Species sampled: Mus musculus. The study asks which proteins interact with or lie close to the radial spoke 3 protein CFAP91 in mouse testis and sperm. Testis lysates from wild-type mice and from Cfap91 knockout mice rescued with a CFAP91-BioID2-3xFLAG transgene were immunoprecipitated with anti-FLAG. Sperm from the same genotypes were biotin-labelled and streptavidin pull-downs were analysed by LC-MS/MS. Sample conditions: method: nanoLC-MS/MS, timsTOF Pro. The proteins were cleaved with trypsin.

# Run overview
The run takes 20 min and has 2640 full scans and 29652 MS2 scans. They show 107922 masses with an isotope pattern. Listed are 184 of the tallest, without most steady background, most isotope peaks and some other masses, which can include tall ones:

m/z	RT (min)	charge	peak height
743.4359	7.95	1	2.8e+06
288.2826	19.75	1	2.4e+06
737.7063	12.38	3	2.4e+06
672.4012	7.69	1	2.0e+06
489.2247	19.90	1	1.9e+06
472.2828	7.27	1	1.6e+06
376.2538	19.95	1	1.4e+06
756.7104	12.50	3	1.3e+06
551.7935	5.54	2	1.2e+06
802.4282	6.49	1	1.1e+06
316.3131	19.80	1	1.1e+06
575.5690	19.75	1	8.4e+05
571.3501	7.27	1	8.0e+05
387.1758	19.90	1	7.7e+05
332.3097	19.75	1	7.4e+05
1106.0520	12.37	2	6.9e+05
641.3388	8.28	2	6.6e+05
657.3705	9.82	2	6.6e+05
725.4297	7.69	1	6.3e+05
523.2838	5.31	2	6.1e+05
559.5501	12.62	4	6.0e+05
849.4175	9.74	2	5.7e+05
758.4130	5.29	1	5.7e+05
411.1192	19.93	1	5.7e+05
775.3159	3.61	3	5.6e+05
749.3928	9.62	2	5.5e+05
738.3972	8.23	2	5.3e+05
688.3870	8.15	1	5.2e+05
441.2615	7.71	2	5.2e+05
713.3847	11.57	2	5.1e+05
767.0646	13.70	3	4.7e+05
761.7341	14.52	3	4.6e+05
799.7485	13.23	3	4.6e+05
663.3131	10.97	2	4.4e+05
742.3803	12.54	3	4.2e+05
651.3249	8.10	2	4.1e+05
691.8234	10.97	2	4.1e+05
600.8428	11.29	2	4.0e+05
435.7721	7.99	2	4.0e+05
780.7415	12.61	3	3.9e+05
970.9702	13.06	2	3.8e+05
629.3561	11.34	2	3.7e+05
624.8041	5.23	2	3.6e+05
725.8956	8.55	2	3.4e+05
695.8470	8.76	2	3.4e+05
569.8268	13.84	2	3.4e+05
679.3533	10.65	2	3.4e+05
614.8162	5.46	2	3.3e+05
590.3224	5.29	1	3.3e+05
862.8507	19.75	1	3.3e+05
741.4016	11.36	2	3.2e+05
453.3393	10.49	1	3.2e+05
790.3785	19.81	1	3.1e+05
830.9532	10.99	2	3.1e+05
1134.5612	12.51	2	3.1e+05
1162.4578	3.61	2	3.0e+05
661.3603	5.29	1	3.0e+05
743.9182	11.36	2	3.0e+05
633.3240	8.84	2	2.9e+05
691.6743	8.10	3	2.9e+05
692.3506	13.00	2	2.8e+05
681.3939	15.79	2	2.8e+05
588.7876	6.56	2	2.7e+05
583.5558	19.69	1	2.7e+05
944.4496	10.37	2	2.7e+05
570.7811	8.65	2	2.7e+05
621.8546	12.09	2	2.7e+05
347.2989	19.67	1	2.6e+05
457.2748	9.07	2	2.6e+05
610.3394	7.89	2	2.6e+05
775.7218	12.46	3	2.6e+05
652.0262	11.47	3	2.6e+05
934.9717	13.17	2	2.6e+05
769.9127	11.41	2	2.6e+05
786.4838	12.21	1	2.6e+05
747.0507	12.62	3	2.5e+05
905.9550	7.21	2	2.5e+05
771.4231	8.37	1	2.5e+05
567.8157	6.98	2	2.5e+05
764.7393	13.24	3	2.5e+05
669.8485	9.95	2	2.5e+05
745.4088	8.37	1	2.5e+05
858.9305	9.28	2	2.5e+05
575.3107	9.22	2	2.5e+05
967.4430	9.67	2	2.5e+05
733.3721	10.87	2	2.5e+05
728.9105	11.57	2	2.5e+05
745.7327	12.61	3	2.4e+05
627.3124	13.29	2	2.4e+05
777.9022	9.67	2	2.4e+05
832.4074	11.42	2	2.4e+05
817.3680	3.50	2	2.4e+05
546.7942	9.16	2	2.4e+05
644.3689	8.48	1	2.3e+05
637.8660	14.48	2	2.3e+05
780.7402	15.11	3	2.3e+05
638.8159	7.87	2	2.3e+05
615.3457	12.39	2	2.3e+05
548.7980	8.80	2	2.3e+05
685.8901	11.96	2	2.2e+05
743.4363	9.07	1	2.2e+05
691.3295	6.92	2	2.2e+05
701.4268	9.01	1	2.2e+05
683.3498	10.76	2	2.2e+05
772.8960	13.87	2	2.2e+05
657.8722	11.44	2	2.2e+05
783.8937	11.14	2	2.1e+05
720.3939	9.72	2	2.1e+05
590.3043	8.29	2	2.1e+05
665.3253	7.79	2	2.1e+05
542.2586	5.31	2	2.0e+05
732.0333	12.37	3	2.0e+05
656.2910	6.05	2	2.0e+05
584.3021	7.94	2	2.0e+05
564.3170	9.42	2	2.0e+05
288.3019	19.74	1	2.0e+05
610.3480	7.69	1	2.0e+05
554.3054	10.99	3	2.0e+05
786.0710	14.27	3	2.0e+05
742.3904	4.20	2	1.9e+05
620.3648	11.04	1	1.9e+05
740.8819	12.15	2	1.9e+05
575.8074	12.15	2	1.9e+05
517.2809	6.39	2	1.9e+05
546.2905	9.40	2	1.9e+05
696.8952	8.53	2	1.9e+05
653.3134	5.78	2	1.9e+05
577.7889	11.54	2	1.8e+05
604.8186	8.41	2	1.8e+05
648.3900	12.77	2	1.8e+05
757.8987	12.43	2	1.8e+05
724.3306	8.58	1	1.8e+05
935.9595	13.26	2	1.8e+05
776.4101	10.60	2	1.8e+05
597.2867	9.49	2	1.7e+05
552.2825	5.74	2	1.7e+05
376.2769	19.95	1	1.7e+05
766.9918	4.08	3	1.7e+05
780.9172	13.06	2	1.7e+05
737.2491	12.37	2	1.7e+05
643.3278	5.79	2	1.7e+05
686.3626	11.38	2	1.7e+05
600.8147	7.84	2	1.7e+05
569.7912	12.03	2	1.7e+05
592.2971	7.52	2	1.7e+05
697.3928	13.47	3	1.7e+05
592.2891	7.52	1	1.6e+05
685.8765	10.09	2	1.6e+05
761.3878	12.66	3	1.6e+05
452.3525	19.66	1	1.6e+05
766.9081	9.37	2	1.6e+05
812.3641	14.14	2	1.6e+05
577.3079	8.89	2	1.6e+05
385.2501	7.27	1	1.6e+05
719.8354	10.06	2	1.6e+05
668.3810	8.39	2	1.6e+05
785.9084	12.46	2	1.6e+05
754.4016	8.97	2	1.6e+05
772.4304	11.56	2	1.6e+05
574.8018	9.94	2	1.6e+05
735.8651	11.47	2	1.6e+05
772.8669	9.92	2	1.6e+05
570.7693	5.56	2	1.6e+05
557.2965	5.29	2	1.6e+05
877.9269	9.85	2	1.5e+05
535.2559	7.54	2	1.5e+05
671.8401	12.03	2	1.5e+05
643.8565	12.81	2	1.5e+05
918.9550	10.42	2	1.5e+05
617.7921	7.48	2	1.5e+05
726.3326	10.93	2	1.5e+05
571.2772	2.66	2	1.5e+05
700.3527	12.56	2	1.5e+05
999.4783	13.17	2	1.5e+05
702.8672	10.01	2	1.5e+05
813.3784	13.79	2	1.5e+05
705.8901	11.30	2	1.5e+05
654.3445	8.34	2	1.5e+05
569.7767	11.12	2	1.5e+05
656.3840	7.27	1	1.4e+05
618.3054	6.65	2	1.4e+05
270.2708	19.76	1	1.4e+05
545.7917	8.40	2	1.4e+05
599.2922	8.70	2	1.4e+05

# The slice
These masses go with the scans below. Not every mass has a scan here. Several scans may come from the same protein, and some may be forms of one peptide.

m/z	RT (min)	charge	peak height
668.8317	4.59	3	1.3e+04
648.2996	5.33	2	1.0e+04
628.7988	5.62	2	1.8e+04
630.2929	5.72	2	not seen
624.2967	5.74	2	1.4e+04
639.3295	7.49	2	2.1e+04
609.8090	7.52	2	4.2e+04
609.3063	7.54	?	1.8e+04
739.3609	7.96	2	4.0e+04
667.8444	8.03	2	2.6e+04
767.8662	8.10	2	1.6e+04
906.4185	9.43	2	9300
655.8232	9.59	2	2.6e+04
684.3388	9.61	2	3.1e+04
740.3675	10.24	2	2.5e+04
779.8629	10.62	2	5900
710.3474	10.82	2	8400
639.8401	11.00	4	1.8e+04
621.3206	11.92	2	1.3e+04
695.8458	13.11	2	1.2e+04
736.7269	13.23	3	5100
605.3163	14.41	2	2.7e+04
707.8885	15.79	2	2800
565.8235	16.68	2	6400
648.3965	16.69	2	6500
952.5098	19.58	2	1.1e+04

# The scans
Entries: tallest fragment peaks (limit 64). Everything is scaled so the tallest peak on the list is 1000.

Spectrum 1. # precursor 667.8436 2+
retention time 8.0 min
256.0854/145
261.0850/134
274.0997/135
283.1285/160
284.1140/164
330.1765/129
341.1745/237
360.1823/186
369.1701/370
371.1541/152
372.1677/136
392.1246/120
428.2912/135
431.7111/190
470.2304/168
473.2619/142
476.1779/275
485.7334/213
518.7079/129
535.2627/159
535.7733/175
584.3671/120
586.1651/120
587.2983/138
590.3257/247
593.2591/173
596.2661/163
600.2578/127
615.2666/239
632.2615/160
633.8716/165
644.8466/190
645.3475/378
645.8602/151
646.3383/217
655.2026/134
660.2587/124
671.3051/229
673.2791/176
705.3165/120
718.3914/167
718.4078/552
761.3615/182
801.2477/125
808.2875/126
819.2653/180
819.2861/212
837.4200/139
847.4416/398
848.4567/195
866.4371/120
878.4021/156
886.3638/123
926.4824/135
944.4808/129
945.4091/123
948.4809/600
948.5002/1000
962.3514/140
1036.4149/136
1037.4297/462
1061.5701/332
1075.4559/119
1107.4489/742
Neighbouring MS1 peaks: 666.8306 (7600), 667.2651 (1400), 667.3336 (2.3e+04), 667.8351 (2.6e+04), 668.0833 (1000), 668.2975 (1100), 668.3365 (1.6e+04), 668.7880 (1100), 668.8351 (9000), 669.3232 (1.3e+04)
Peptide call: (cam)-DTITEATNTAIK
Estimated confidence: 25%
Not ruled out: D(cam)TITEATNTAIK (confidence 10%)
From: Adenylate kinase 9 (Ak9, G3UYQ4), if the peptide is right
Interpreted peaks under the best match: 274.0997 b2; 369.1701 b3-H2O; 847.4416 y8; 886.3638 b8-NH3; 948.4809 y9; 1061.5701 y10

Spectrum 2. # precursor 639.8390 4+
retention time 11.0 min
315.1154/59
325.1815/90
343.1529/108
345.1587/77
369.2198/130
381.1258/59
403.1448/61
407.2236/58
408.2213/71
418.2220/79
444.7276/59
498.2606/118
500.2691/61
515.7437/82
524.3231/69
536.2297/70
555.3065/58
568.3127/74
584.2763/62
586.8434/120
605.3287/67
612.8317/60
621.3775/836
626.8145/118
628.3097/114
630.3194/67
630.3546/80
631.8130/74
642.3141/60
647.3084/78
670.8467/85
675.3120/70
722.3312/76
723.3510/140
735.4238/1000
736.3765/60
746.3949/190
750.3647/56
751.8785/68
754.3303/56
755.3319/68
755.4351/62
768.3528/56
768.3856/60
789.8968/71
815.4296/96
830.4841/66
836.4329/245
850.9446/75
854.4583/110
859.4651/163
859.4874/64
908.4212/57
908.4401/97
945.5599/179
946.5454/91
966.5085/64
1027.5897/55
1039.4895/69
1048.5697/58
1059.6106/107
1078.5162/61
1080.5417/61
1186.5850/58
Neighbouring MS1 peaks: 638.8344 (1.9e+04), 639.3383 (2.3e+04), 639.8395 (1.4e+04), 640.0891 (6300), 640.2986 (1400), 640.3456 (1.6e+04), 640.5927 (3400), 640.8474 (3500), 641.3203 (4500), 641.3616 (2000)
Peptide call: LSEGETIKPVENAENPLNPVIHR
Estimated confidence: 90%
From: Adenylate kinase 9 (Ak9, G3UYQ4)
Interpreted peaks: 403.1448 internal-SEGE; 524.3231 y4; 621.3775 y5; 630.3546 y11++; 735.4238 y6; 751.8785 y13++; 945.5599 y8; 1059.6106 y9

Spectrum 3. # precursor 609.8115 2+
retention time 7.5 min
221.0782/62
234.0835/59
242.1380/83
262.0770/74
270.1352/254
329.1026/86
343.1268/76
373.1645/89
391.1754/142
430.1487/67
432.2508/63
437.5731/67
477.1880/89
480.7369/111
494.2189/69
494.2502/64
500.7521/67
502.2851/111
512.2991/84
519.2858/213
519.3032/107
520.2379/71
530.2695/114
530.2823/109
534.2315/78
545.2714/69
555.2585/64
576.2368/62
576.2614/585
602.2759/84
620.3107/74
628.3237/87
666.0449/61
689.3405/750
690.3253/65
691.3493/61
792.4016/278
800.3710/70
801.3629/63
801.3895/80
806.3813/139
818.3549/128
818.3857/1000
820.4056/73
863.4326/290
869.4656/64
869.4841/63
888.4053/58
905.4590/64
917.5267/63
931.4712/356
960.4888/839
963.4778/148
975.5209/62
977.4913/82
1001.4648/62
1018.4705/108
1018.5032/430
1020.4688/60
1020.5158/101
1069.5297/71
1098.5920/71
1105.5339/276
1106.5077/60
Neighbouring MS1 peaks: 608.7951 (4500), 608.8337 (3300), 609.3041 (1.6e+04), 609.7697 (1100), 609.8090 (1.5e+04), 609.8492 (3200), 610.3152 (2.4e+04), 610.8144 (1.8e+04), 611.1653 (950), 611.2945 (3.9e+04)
Peptide call: LSSLEIGQEDK
Estimated confidence: 99%
From: Adenylate kinase 9 (Ak9, G3UYQ4)
Interpreted peaks: 500.7521 y9-H2O++; 502.2851 a5; 530.2823 b5; 576.2614 y5; 689.3405 y6; 800.3710 y7-H2O; 801.3629 y7-NH3; 818.3857 y7; 931.4712 y8; 1018.5032 y9; 1105.5339 y10

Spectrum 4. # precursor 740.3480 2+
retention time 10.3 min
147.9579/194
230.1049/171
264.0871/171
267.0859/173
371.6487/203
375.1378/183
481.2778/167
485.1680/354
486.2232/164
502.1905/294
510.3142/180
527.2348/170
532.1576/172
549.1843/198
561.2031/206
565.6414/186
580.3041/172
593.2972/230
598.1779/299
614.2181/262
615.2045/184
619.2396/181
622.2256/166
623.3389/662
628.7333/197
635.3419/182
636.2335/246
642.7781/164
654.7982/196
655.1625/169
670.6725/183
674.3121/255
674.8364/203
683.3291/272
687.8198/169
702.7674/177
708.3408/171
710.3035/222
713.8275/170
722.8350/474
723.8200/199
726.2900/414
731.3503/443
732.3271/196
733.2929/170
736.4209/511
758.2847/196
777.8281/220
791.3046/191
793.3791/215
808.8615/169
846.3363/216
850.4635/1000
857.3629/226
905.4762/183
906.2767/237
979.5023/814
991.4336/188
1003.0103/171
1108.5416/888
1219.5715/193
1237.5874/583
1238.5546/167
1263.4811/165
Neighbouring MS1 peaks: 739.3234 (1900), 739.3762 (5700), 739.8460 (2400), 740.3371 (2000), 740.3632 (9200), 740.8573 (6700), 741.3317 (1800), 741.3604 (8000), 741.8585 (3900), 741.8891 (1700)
Peptide call: NQEEENLDFITK
Estimated confidence: 99%
From: Zinc-regulated GTPase metalloprotein activator 1 (Zng1, Q8VEH6)
Interpreted peaks: 623.3389 y5; 674.3121 y11-H2O++; 683.3291 y11++; 731.3503 prec-H2O++; 736.4209 y6; 850.4635 y7; 857.3629 b7; 979.5023 y8; 1108.5416 y9; 1219.5715 y10-H2O; 1237.5874 y10

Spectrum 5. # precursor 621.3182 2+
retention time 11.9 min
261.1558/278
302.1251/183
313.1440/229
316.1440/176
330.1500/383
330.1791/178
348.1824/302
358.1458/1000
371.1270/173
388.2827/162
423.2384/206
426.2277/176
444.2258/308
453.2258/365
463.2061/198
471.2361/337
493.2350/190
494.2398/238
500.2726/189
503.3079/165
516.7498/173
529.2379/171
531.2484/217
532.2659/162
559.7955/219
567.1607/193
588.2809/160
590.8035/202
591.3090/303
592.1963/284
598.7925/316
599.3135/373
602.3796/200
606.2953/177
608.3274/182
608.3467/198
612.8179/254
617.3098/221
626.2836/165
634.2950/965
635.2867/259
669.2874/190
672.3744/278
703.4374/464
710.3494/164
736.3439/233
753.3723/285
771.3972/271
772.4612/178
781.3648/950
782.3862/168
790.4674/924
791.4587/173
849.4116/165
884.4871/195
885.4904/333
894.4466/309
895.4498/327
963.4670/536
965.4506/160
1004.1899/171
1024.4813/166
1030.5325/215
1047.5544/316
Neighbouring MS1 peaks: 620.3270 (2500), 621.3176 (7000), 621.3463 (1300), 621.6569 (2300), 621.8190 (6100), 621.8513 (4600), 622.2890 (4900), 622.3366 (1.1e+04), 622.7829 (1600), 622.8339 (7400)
Peptide call: (cam)-HYIYFLSNK
Estimated confidence: 55%
Not ruled out: H(cam)YIYFLSNK (confidence 30%)
From: Adenylate kinase 9 (Ak9, G3UYQ4)
Interpreted peaks under the best match: 261.1558 y2; 330.1500 a2; 330.1791 y3-H2O; 348.1824 y3; 358.1458 b2; 453.2258 b3-H2O; 471.2361 b3; 591.3090 y5-NH3; 608.3467 y5; 612.8179 prec-NH3++; 634.2950 b4; 753.3723 a5; 771.3972 y6; 781.3648 b5; 884.4871 y7; 894.4466 b6; 895.4498 b6 M+1; 963.4670 b7-H2O; 1030.5325 y8-NH3; 1047.5544 y8

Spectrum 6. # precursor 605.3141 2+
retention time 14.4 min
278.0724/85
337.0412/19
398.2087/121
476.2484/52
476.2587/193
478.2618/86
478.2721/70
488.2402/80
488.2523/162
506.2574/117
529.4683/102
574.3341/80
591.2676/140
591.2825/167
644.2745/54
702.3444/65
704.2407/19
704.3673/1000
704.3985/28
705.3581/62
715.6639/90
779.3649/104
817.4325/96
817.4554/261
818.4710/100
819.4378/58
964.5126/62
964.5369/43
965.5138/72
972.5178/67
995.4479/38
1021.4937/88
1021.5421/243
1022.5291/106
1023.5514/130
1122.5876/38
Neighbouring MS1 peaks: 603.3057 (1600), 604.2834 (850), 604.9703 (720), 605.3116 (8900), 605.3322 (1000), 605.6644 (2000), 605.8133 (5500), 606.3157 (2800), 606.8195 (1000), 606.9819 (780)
Peptide call: STGFILDGFPR
Estimated confidence: 99%
From: Adenylate kinase 9 (Ak9, G3UYQ4)
Interpreted peaks: 476.2587 y4; 478.2618 a5; 488.2523 b5-H2O; 506.2574 b5; 591.2825 y5; 704.3673 y6; 817.4554 y7; 964.5126 y8; 965.5138 y8 M+1; 1021.5421 y9; 1122.5876 y10

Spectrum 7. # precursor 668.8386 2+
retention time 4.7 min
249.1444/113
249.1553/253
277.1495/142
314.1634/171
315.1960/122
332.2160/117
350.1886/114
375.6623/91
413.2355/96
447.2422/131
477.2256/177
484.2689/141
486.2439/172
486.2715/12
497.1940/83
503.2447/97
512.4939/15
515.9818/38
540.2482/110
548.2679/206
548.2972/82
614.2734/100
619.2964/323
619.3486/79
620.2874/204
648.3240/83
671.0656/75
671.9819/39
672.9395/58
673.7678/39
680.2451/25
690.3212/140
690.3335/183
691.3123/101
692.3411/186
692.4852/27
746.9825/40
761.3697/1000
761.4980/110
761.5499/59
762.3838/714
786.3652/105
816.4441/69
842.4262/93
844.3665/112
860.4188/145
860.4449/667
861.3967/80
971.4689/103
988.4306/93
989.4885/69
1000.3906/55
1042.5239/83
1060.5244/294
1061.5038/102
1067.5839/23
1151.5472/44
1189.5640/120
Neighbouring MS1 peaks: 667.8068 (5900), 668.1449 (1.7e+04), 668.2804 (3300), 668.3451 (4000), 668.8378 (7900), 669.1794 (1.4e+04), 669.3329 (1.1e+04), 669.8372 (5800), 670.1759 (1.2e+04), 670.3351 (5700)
Peptide call: YLAEVAAGDD(cam)KK
Estimated confidence: 45%
Not ruled out: YLAEVAAGDDK(cam)K (confidence 20%); YLAEVAAGD(cam)DKK (confidence 5%)
From: 14-3-3 protein zeta/delta (Ywhaz, P63101), if the peptide is right
Interpreted peaks under the best match: 249.1553 a2; 277.1495 b2; 413.2355 internal-LAEV; 447.2422 y3; 477.2256 b4; 486.2439 y9-H2O++; 619.2964 y5; 690.3335 y6; 761.3697 y7; 842.4262 y8-H2O; 860.4449 y8; 971.4689 y9-H2O; 989.4885 y9; 1042.5239 y10-H2O; 1060.5244 y10

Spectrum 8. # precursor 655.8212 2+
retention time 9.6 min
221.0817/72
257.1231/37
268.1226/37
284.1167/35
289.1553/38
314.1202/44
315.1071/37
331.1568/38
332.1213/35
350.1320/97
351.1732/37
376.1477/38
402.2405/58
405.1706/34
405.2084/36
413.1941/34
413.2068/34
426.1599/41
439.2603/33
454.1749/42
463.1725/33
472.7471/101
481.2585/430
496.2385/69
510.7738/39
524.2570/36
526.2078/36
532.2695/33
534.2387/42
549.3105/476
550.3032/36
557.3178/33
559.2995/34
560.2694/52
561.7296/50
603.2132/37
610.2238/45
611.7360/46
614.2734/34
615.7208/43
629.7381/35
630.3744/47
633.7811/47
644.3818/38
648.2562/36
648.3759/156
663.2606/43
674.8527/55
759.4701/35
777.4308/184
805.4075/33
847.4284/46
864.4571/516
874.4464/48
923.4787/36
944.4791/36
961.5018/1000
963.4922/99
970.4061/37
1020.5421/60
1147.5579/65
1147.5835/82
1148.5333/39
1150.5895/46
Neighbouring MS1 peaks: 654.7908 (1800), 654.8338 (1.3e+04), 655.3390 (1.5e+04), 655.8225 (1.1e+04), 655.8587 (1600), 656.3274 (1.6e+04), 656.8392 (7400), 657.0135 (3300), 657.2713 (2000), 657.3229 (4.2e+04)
Peptide call: YGEPSEVFINR
Estimated confidence: 99%
From: Paraspeckle component 1 (Pspc1, Q8R326)
Interpreted peaks: 332.1213 b3-H2O; 350.1320 b3; 402.2405 y3; 472.7471 y8-NH3++; 481.2585 y8++; 549.3105 y4; 560.2694 internal-PSEVF; 648.3759 y5; 663.2606 b6; 777.4308 y6; 847.4284 y7-NH3; 864.4571 y7; 944.4791 y8-NH3; 961.5018 y8; 1147.5835 y10

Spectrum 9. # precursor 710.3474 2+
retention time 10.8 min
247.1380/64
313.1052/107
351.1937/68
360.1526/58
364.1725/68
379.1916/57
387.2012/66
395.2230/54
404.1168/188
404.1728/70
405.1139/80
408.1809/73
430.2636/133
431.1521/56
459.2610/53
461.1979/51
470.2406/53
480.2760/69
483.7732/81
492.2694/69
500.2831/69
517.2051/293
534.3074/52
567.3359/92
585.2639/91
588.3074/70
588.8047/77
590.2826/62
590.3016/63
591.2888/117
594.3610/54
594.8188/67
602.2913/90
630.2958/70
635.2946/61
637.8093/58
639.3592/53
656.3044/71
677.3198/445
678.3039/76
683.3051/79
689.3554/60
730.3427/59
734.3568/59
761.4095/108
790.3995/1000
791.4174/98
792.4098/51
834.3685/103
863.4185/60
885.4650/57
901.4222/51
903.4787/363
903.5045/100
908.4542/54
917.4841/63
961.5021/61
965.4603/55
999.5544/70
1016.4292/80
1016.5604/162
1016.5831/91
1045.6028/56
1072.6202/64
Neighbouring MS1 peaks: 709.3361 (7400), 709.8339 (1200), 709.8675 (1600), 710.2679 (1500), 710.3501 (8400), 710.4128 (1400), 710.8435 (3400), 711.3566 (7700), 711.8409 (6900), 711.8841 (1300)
Peptide call: (cam)-GEC(cam)LLLSSVDNR
Estimated confidence: 65%
Not ruled out: GE(cam)C(cam)LLLSSVDNR (confidence 5%)
From: Signal-induced proliferation-associated 1-like protein 2 (Sipa1l2, Q80TE4), if the peptide is right
Interpreted peaks under the best match: 387.2012 internal-C(cam)LL; 404.1168 b3; 500.2831 y9-NH3++; 517.2051 b4; 588.8047 y10++; 590.2826 y5; 602.2913 a5; 630.2958 b5; 677.3198 y6; 790.3995 y7; 885.4650 y8-H2O; 903.4787 y8; 999.5544 y9-NH3; 1016.5831 y9

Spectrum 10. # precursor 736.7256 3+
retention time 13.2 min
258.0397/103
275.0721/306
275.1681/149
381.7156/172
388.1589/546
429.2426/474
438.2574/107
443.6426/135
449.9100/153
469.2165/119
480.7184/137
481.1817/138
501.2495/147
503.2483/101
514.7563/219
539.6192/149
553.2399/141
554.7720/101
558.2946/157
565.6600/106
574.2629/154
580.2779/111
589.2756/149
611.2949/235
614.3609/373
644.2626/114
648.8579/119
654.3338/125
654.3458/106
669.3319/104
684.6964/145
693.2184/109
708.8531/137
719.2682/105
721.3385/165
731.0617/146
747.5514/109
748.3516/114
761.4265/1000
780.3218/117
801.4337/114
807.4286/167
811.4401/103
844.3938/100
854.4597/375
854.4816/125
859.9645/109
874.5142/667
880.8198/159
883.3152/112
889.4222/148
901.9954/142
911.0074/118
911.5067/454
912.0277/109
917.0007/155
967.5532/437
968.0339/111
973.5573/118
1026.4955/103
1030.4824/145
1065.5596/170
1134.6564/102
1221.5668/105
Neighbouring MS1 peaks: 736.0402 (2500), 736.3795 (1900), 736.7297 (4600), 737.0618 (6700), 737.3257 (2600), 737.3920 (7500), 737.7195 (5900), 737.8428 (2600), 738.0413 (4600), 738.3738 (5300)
Peptide call: NC(cam)LLSKPTC(cam)FIIFGKPGAGK
Estimated confidence: 99%
From: Adenylate kinase 9 (Ak9, G3UYQ4)
Interpreted peaks: 275.1681 y3; 388.1589 b3; 429.2426 y5; 501.2495 b4; 611.2949 b10++; 614.3609 y7; 731.0617 prec-NH3+++; 761.4265 y8; 854.4597 y16++; 874.5142 y9; 901.9954 y17-H2O++; 911.0074 y17++; 967.5532 y18++; 1134.6564 y11; 1221.5668 b10

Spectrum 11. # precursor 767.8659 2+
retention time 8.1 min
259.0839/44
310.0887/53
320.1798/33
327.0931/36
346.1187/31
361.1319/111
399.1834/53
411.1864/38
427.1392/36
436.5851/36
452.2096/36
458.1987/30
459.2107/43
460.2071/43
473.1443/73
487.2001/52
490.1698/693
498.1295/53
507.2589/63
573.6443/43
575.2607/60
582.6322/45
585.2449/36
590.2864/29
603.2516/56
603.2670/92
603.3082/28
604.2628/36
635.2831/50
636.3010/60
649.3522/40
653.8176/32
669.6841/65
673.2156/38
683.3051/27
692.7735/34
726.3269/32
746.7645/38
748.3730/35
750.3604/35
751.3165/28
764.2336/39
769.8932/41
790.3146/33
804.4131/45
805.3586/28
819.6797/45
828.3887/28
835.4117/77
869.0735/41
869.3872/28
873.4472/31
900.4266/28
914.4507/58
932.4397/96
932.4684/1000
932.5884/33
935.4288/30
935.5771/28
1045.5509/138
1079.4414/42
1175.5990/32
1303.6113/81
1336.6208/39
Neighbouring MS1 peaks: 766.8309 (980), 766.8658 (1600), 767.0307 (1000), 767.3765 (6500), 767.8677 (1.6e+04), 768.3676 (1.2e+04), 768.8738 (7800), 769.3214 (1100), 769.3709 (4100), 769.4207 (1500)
Peptide call: (cam)-SSEELPSLENTGSK
Estimated confidence: 40%
From: Adenylate kinase 9 (Ak9, G3UYQ4), if the peptide is right
Interpreted peaks: 361.1319 b3; 490.1698 b4; 575.2607 a5; 585.2449 b5-H2O; 603.2670 b5; 748.3730 y7; 835.4117 y8; 900.4266 b8; 914.4507 y9-H2O; 932.4684 y9; 1045.5509 y10

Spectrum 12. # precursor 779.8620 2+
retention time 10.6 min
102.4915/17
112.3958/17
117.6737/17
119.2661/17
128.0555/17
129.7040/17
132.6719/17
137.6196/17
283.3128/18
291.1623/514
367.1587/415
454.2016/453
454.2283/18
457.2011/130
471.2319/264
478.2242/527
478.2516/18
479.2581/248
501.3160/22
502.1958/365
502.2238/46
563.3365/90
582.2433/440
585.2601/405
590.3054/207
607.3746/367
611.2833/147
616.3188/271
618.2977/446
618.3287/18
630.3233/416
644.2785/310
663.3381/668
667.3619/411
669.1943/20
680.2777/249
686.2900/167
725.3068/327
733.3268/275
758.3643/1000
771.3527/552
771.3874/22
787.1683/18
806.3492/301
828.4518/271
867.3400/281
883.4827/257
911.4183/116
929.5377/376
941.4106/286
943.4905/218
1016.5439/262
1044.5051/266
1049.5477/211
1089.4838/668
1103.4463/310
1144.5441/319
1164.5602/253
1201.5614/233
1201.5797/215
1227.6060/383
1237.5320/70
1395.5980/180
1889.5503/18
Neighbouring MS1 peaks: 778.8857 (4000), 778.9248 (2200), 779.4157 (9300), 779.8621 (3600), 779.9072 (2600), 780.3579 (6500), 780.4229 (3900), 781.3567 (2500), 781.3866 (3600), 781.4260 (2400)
Peptide call: no confident match

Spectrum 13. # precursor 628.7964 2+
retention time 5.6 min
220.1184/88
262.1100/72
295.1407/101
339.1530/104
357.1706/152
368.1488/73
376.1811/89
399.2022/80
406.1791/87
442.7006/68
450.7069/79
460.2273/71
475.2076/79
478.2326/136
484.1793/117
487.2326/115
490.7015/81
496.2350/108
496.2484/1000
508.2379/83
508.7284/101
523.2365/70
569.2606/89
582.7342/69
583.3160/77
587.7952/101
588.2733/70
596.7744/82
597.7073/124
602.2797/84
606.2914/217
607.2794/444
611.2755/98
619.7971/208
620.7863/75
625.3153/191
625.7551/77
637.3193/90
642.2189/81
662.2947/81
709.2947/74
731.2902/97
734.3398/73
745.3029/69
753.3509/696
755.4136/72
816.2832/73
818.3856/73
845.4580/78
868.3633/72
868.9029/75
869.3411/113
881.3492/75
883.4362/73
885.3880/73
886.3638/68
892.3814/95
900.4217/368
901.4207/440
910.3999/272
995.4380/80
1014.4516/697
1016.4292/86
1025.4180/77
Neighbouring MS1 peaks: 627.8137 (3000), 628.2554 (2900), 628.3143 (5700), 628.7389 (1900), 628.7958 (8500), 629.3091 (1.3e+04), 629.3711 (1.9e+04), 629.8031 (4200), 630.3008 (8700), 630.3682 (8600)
Peptide call: ELNFEQPHDK
Estimated confidence: 99%
From: Adenylate kinase 9 (Ak9, G3UYQ4)
Interpreted peaks: 357.1706 b3; 399.2022 y3; 450.7069 y7++; 478.2326 y4-H2O; 496.2484 y4; 606.2914 y5-H2O; 607.2794 y5-NH3; 619.7971 prec-H2O++; 753.3509 y6; 900.4217 y7; 995.4380 b8; 1014.4516 y8

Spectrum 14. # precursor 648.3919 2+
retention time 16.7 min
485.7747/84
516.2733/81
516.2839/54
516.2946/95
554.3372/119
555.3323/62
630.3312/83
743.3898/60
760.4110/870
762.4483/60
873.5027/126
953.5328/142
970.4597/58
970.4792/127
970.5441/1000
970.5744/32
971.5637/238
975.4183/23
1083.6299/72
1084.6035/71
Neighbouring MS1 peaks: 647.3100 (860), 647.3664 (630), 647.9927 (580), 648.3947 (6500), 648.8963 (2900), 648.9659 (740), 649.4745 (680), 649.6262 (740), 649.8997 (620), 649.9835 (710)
Peptide call: VLIPIIMVNGAR
Estimated confidence: 90%
From: Adenylate kinase 9 (Ak9, G3UYQ4)
Interpreted peaks: 485.7747 y9++; 516.2839 y5; 554.3372 internal-PIIMV; 743.3898 y7-NH3; 760.4110 y7; 873.5027 y8; 953.5328 y9-NH3; 970.5441 y9; 1083.6299 y10

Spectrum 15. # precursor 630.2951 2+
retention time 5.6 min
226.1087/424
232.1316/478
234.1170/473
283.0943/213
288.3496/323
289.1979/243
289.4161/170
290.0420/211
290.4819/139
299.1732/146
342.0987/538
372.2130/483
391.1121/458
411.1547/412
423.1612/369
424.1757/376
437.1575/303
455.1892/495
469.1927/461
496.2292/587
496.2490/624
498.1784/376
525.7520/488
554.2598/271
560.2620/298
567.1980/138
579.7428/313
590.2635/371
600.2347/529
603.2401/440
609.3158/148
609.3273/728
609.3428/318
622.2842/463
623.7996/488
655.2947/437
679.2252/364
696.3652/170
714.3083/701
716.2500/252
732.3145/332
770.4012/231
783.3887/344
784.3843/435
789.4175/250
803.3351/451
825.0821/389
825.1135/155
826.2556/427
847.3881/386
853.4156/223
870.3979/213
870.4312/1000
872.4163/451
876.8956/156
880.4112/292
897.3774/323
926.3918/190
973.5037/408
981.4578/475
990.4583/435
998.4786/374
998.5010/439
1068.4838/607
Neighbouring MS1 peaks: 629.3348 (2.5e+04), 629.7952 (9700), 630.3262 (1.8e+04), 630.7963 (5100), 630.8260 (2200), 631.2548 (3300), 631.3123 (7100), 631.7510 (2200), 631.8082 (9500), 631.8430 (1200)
Peptide call: SSSQSSSLSSFR
Estimated confidence: 99%
From: Coiled-coil domain-containing protein 39 (Ccdc39, Q9D5Y1)
Interpreted peaks: 496.2490 y4; 609.3428 y5; 696.3652 y6; 783.3887 y7; 853.4156 y8-NH3; 870.4312 y8; 981.4578 y9-NH3; 998.5010 y9; 1068.4838 y10-NH3

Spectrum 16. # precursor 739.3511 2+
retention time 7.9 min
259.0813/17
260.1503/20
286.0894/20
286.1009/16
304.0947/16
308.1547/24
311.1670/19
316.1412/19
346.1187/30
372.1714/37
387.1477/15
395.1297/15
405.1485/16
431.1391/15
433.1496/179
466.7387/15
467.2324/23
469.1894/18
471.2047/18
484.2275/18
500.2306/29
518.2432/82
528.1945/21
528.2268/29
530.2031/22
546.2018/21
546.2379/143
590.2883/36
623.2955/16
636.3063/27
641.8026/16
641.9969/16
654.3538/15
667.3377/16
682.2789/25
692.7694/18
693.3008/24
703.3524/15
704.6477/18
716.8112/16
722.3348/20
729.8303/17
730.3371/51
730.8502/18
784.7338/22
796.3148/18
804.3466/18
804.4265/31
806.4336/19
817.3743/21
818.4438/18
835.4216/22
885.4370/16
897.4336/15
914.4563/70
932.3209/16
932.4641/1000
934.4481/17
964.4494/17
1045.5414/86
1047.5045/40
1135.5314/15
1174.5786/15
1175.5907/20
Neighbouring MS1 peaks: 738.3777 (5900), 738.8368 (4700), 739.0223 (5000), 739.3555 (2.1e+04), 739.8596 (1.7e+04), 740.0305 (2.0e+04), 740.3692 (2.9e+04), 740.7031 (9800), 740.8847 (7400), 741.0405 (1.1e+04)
Peptide call: SSEELPSLENTGSK
Estimated confidence: 90%
From: Adenylate kinase 9 (Ak9, G3UYQ4)
Interpreted peaks: 286.1009 b3-H2O; 433.1496 b4; 466.7387 y9++; 518.2432 a5; 528.2268 b5-H2O; 546.2379 b5; 730.3371 b7; 730.8502 prec-NH3++; 835.4216 y8; 914.4563 y9-H2O; 932.4641 y9; 1045.5414 y10; 1174.5786 y11; 1175.5907 y11 M+1

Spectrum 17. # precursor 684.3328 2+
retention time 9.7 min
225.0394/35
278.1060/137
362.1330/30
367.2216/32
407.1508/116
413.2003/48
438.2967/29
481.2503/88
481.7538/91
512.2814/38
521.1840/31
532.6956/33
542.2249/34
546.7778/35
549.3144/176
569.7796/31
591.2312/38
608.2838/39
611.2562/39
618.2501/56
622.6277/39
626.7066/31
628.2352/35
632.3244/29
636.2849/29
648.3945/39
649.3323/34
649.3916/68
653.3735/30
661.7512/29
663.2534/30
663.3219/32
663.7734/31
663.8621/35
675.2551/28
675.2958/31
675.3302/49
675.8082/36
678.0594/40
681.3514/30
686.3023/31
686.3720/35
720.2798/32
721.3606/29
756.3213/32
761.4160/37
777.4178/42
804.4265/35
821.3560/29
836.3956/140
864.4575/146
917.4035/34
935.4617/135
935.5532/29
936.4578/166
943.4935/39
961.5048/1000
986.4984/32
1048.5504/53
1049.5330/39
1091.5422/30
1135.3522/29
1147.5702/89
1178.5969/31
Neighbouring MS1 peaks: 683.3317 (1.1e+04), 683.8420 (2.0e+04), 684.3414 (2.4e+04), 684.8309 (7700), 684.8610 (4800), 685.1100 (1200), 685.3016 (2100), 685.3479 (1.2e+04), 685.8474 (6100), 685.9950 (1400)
Against scan 8, this peptide measures about 57.02 Da heavier. The peaks in common include scan 8's y4, y6, y7, y8, y8++ and y10. Shifted by that mass: that scan's b3 to 407.1508, b6 to 720.2798.
Peptide call: (cam)-YGEPSEVFINR
Estimated confidence: 70%
From: Paraspeckle component 1 (Pspc1, Q8R326), if the peptide is right
Interpreted peaks: 407.1508 b3; 413.2003 internal-PSEV; 481.2503 y8++; 481.7538 y8++ M+1; 549.3144 y4; 591.2312 b5; 648.3945 y5; 675.3302 prec-H2O++; 675.8082 prec-NH3++; 720.2798 b6; 777.4178 y6; 864.4575 y7; 943.4935 y8-H2O; 961.5048 y8; 1147.5702 y10

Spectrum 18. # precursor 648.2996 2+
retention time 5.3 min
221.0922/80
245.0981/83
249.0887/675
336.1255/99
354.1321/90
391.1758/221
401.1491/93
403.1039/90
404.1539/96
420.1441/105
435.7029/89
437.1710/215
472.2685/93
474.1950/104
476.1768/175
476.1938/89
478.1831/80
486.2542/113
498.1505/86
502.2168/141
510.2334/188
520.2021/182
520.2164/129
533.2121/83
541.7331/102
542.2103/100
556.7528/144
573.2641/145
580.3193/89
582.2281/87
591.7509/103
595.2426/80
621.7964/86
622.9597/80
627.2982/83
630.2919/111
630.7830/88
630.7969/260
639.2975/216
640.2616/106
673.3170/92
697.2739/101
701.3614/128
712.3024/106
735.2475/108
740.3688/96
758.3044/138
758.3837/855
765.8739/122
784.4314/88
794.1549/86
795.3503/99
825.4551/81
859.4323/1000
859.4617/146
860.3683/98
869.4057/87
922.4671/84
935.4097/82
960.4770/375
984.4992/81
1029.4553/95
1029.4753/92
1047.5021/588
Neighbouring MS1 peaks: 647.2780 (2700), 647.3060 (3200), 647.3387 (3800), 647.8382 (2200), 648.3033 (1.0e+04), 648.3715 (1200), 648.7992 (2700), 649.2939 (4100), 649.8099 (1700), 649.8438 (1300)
Peptide call: (pyro)-QHSTTGYVYTR
Estimated confidence: 99%
From: Adenylate kinase 9 (Ak9, G3UYQ4)
Interpreted peaks: 221.0922 internal-GY; 336.1255 b3; 420.1441 b4-NH3; 437.1710 b4; 502.2168 b9-NH3++; 520.2164 b5-H2O; 595.2426 b6; 639.2975 prec-H2O++; 701.3614 y5; 740.3688 y6-H2O; 758.3044 b7; 758.3837 y6; 859.4323 y7; 960.4770 y8; 1029.4753 y9-H2O; 1047.5021 y9

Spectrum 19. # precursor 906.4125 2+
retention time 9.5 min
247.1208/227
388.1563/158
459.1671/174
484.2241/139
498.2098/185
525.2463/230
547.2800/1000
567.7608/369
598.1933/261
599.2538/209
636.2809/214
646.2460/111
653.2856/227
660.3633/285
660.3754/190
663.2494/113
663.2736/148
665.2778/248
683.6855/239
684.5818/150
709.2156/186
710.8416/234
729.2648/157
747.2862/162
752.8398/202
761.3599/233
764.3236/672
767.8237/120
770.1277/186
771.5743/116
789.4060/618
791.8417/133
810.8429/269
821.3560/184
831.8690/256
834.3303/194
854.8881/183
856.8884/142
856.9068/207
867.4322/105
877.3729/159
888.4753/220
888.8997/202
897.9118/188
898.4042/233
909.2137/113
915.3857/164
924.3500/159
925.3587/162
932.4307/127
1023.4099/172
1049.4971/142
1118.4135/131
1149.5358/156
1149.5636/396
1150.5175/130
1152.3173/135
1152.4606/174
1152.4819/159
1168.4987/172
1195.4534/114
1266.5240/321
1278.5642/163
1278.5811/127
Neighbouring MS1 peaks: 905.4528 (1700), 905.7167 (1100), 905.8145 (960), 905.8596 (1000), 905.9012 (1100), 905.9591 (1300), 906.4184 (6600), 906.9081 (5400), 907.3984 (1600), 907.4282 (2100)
Peptide call: (cam)-FSNQETC(cam)VEIGESVR
Estimated confidence: 60%
From: Ribose-phosphate pyrophosphokinase 1 (Prps1, Q9D7G0), if the peptide is right
Interpreted peaks: 388.1563 b3-H2O; 547.2800 y5; 646.2460 b5-NH3; 660.3633 y6; 663.2736 b5; 747.2862 b6-NH3; 764.3236 b6; 789.4060 y7; 888.4753 y8; 897.9118 prec-NH3++; 924.3500 b7; 925.3587 b7 M+1; 1023.4099 b8; 1149.5636 y10; 1152.4606 b9; 1278.5811 y11

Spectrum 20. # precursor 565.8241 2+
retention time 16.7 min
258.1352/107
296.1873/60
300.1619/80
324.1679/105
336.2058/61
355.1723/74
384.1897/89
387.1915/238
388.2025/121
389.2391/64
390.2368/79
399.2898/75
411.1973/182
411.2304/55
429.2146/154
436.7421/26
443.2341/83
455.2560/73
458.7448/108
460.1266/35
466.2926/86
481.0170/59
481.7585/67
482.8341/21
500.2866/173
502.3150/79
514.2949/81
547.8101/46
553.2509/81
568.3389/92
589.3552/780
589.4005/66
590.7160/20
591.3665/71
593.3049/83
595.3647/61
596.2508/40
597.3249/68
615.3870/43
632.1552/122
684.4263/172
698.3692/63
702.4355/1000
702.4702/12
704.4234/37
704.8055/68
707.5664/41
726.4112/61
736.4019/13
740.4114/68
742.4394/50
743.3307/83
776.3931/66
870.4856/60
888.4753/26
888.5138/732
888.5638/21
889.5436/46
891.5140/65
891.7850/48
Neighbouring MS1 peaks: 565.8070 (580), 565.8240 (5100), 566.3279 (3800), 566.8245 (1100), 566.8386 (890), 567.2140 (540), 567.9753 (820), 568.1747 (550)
Peptide call: ELWLSLIEK
Estimated confidence: 99%
From: Adenylate kinase 9 (Ak9, G3UYQ4)
Interpreted peaks: 389.2391 y3; 411.1973 b3-H2O; 429.2146 b3; 500.2866 internal-LWLS; 502.3150 y4; 589.3552 y5; 684.4263 y6-H2O; 702.4355 y6; 888.5138 y7

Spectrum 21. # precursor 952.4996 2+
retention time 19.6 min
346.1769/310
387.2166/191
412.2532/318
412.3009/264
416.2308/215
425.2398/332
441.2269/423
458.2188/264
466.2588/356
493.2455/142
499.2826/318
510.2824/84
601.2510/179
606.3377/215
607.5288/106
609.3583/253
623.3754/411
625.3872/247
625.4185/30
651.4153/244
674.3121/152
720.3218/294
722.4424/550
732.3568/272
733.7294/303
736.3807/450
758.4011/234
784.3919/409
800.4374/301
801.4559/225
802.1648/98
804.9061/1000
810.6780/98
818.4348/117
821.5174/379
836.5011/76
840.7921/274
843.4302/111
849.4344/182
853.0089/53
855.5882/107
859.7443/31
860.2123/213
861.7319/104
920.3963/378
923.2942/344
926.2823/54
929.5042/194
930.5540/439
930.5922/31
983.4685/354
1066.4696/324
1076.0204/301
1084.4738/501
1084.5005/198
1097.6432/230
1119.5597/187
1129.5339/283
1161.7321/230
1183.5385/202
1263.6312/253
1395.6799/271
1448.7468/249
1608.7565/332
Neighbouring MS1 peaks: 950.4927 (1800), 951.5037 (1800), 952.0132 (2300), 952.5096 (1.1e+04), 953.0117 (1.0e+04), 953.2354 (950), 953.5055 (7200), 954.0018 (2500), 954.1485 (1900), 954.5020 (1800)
Peptide call: ALLPDLVVYLSDAESNGK
Estimated confidence: 90%
From: Adenylate kinase 9 (Ak9, G3UYQ4)
Interpreted peaks: 510.2824 b5; 623.3754 b6; 720.3218 y7; 722.4424 b7; 821.5174 b8; 1066.4696 y10-NH3; 1097.6432 b10; 1263.6312 y12-H2O

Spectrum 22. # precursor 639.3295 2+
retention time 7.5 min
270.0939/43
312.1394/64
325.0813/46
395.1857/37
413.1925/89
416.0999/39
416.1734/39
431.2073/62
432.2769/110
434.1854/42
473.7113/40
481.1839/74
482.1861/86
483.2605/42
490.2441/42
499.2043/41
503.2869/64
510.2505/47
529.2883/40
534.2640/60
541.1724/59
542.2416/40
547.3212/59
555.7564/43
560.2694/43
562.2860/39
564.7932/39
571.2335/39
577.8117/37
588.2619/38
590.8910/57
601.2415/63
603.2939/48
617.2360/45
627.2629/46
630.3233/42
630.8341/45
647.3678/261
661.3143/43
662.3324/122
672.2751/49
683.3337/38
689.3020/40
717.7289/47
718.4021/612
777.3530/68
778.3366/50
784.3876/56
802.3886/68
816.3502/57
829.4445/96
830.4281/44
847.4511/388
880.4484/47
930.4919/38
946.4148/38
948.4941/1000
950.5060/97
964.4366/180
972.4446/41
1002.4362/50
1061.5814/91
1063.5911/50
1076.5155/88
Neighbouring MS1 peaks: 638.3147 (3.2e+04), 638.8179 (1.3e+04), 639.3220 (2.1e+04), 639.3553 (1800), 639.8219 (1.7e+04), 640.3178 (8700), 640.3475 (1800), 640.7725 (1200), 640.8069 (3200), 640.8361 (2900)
Peptide call: DTITEATNTAIK
Estimated confidence: 99%
From: Adenylate kinase 9 (Ak9, G3UYQ4)
Interpreted peaks: 413.1925 b4-H2O; 416.1734 internal-EATN; 431.2073 b4; 432.2769 y4; 529.2883 y5-NH3; 542.2416 b5-H2O; 630.3233 prec-H2O++; 647.3678 y6; 718.4021 y7; 829.4445 y8-H2O; 830.4281 y8-NH3; 847.4511 y8; 930.4919 y9-H2O; 948.4941 y9; 1061.5814 y10

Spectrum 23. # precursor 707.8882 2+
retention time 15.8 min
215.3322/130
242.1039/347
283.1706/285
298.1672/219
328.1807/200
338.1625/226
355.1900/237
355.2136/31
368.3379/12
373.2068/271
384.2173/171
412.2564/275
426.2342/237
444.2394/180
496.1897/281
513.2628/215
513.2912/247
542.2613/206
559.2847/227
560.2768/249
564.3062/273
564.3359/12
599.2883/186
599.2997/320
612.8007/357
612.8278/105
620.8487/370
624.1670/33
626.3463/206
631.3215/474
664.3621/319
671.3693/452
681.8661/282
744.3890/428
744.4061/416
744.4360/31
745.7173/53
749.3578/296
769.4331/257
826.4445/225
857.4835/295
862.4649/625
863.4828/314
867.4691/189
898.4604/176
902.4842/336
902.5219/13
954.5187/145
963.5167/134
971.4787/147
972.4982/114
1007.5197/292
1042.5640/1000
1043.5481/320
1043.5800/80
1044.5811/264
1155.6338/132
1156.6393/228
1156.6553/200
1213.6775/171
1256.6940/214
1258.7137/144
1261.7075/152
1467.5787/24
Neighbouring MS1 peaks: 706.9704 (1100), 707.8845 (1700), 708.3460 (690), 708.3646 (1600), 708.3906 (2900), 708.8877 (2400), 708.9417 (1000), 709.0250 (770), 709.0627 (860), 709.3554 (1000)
Peptide call: (cam)-TTLANLIAEHFK
Estimated confidence: 85%
From: Adenylate kinase 9 (Ak9, G3UYQ4)
Interpreted peaks: 373.2068 b3; 412.2564 internal-LANL; 426.2342 b4-H2O; 444.2394 b4; 560.2768 y4; 631.3215 y5; 671.3693 b6; 744.4061 y6; 857.4835 y7; 954.5187 y8-NH3; 1042.5640 y9; 1155.6338 y10; 1256.6940 y11

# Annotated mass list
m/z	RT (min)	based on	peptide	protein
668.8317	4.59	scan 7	YLAEVAAGDD(cam)KK (only a guess)	Ywhaz, if the peptide is right
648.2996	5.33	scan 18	(pyro)-QHSTTGYVYTR	Ak9
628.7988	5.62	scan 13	ELNFEQPHDK	Ak9
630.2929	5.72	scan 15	SSSQSSSLSSFR	Ccdc39
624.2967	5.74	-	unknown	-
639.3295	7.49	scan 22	DTITEATNTAIK	Ak9
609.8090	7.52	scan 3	LSSLEIGQEDK	Ak9
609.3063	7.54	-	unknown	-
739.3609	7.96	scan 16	SSEELPSLENTGSK	Ak9
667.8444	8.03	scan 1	(cam)-DTITEATNTAIK (only a guess)	Ak9, if the peptide is right
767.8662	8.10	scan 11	(cam)-SSEELPSLENTGSK (only a guess)	Ak9, if the peptide is right
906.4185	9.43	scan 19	(cam)-FSNQETC(cam)VEIGESVR (uncertain)	Prps1, if the peptide is right
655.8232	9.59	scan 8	YGEPSEVFINR	Pspc1
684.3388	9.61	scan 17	(cam)-YGEPSEVFINR (uncertain)	Pspc1, if the peptide is right
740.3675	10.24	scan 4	NQEEENLDFITK	Zng1
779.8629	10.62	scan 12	unknown	-
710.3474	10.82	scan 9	(cam)-GEC(cam)LLLSSVDNR (uncertain)	Sipa1l2, if the peptide is right
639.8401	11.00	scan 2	LSEGETIKPVENAENPLNPVIHR	Ak9
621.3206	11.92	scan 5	(cam)-HYIYFLSNK (site uncertain)	Ak9
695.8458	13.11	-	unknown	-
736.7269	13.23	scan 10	NC(cam)LLSKPTC(cam)FIIFGKPGAGK	Ak9
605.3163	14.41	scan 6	STGFILDGFPR	Ak9
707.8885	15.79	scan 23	(cam)-TTLANLIAEHFK	Ak9
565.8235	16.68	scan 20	ELWLSLIEK	Ak9
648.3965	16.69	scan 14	VLIPIIMVNGAR	Ak9
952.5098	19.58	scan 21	ALLPDLVVYLSDAESNGK	Ak9

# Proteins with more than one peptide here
- Scans 2, 3, 5, 6, 10, 13, 14, 16, 18, 20, 21, 22 and 23: 13 peptides of Adenylate kinase 9 (Ak9, G3UYQ4). These scans cover residues 25-44, 164-174, 406-417, 441-452, 491-515, 559-568, 606-632, 1102-1112, 1271-1282 and 1339-1370 of its 1894 residues. Scans 1 and 11 may belong here too.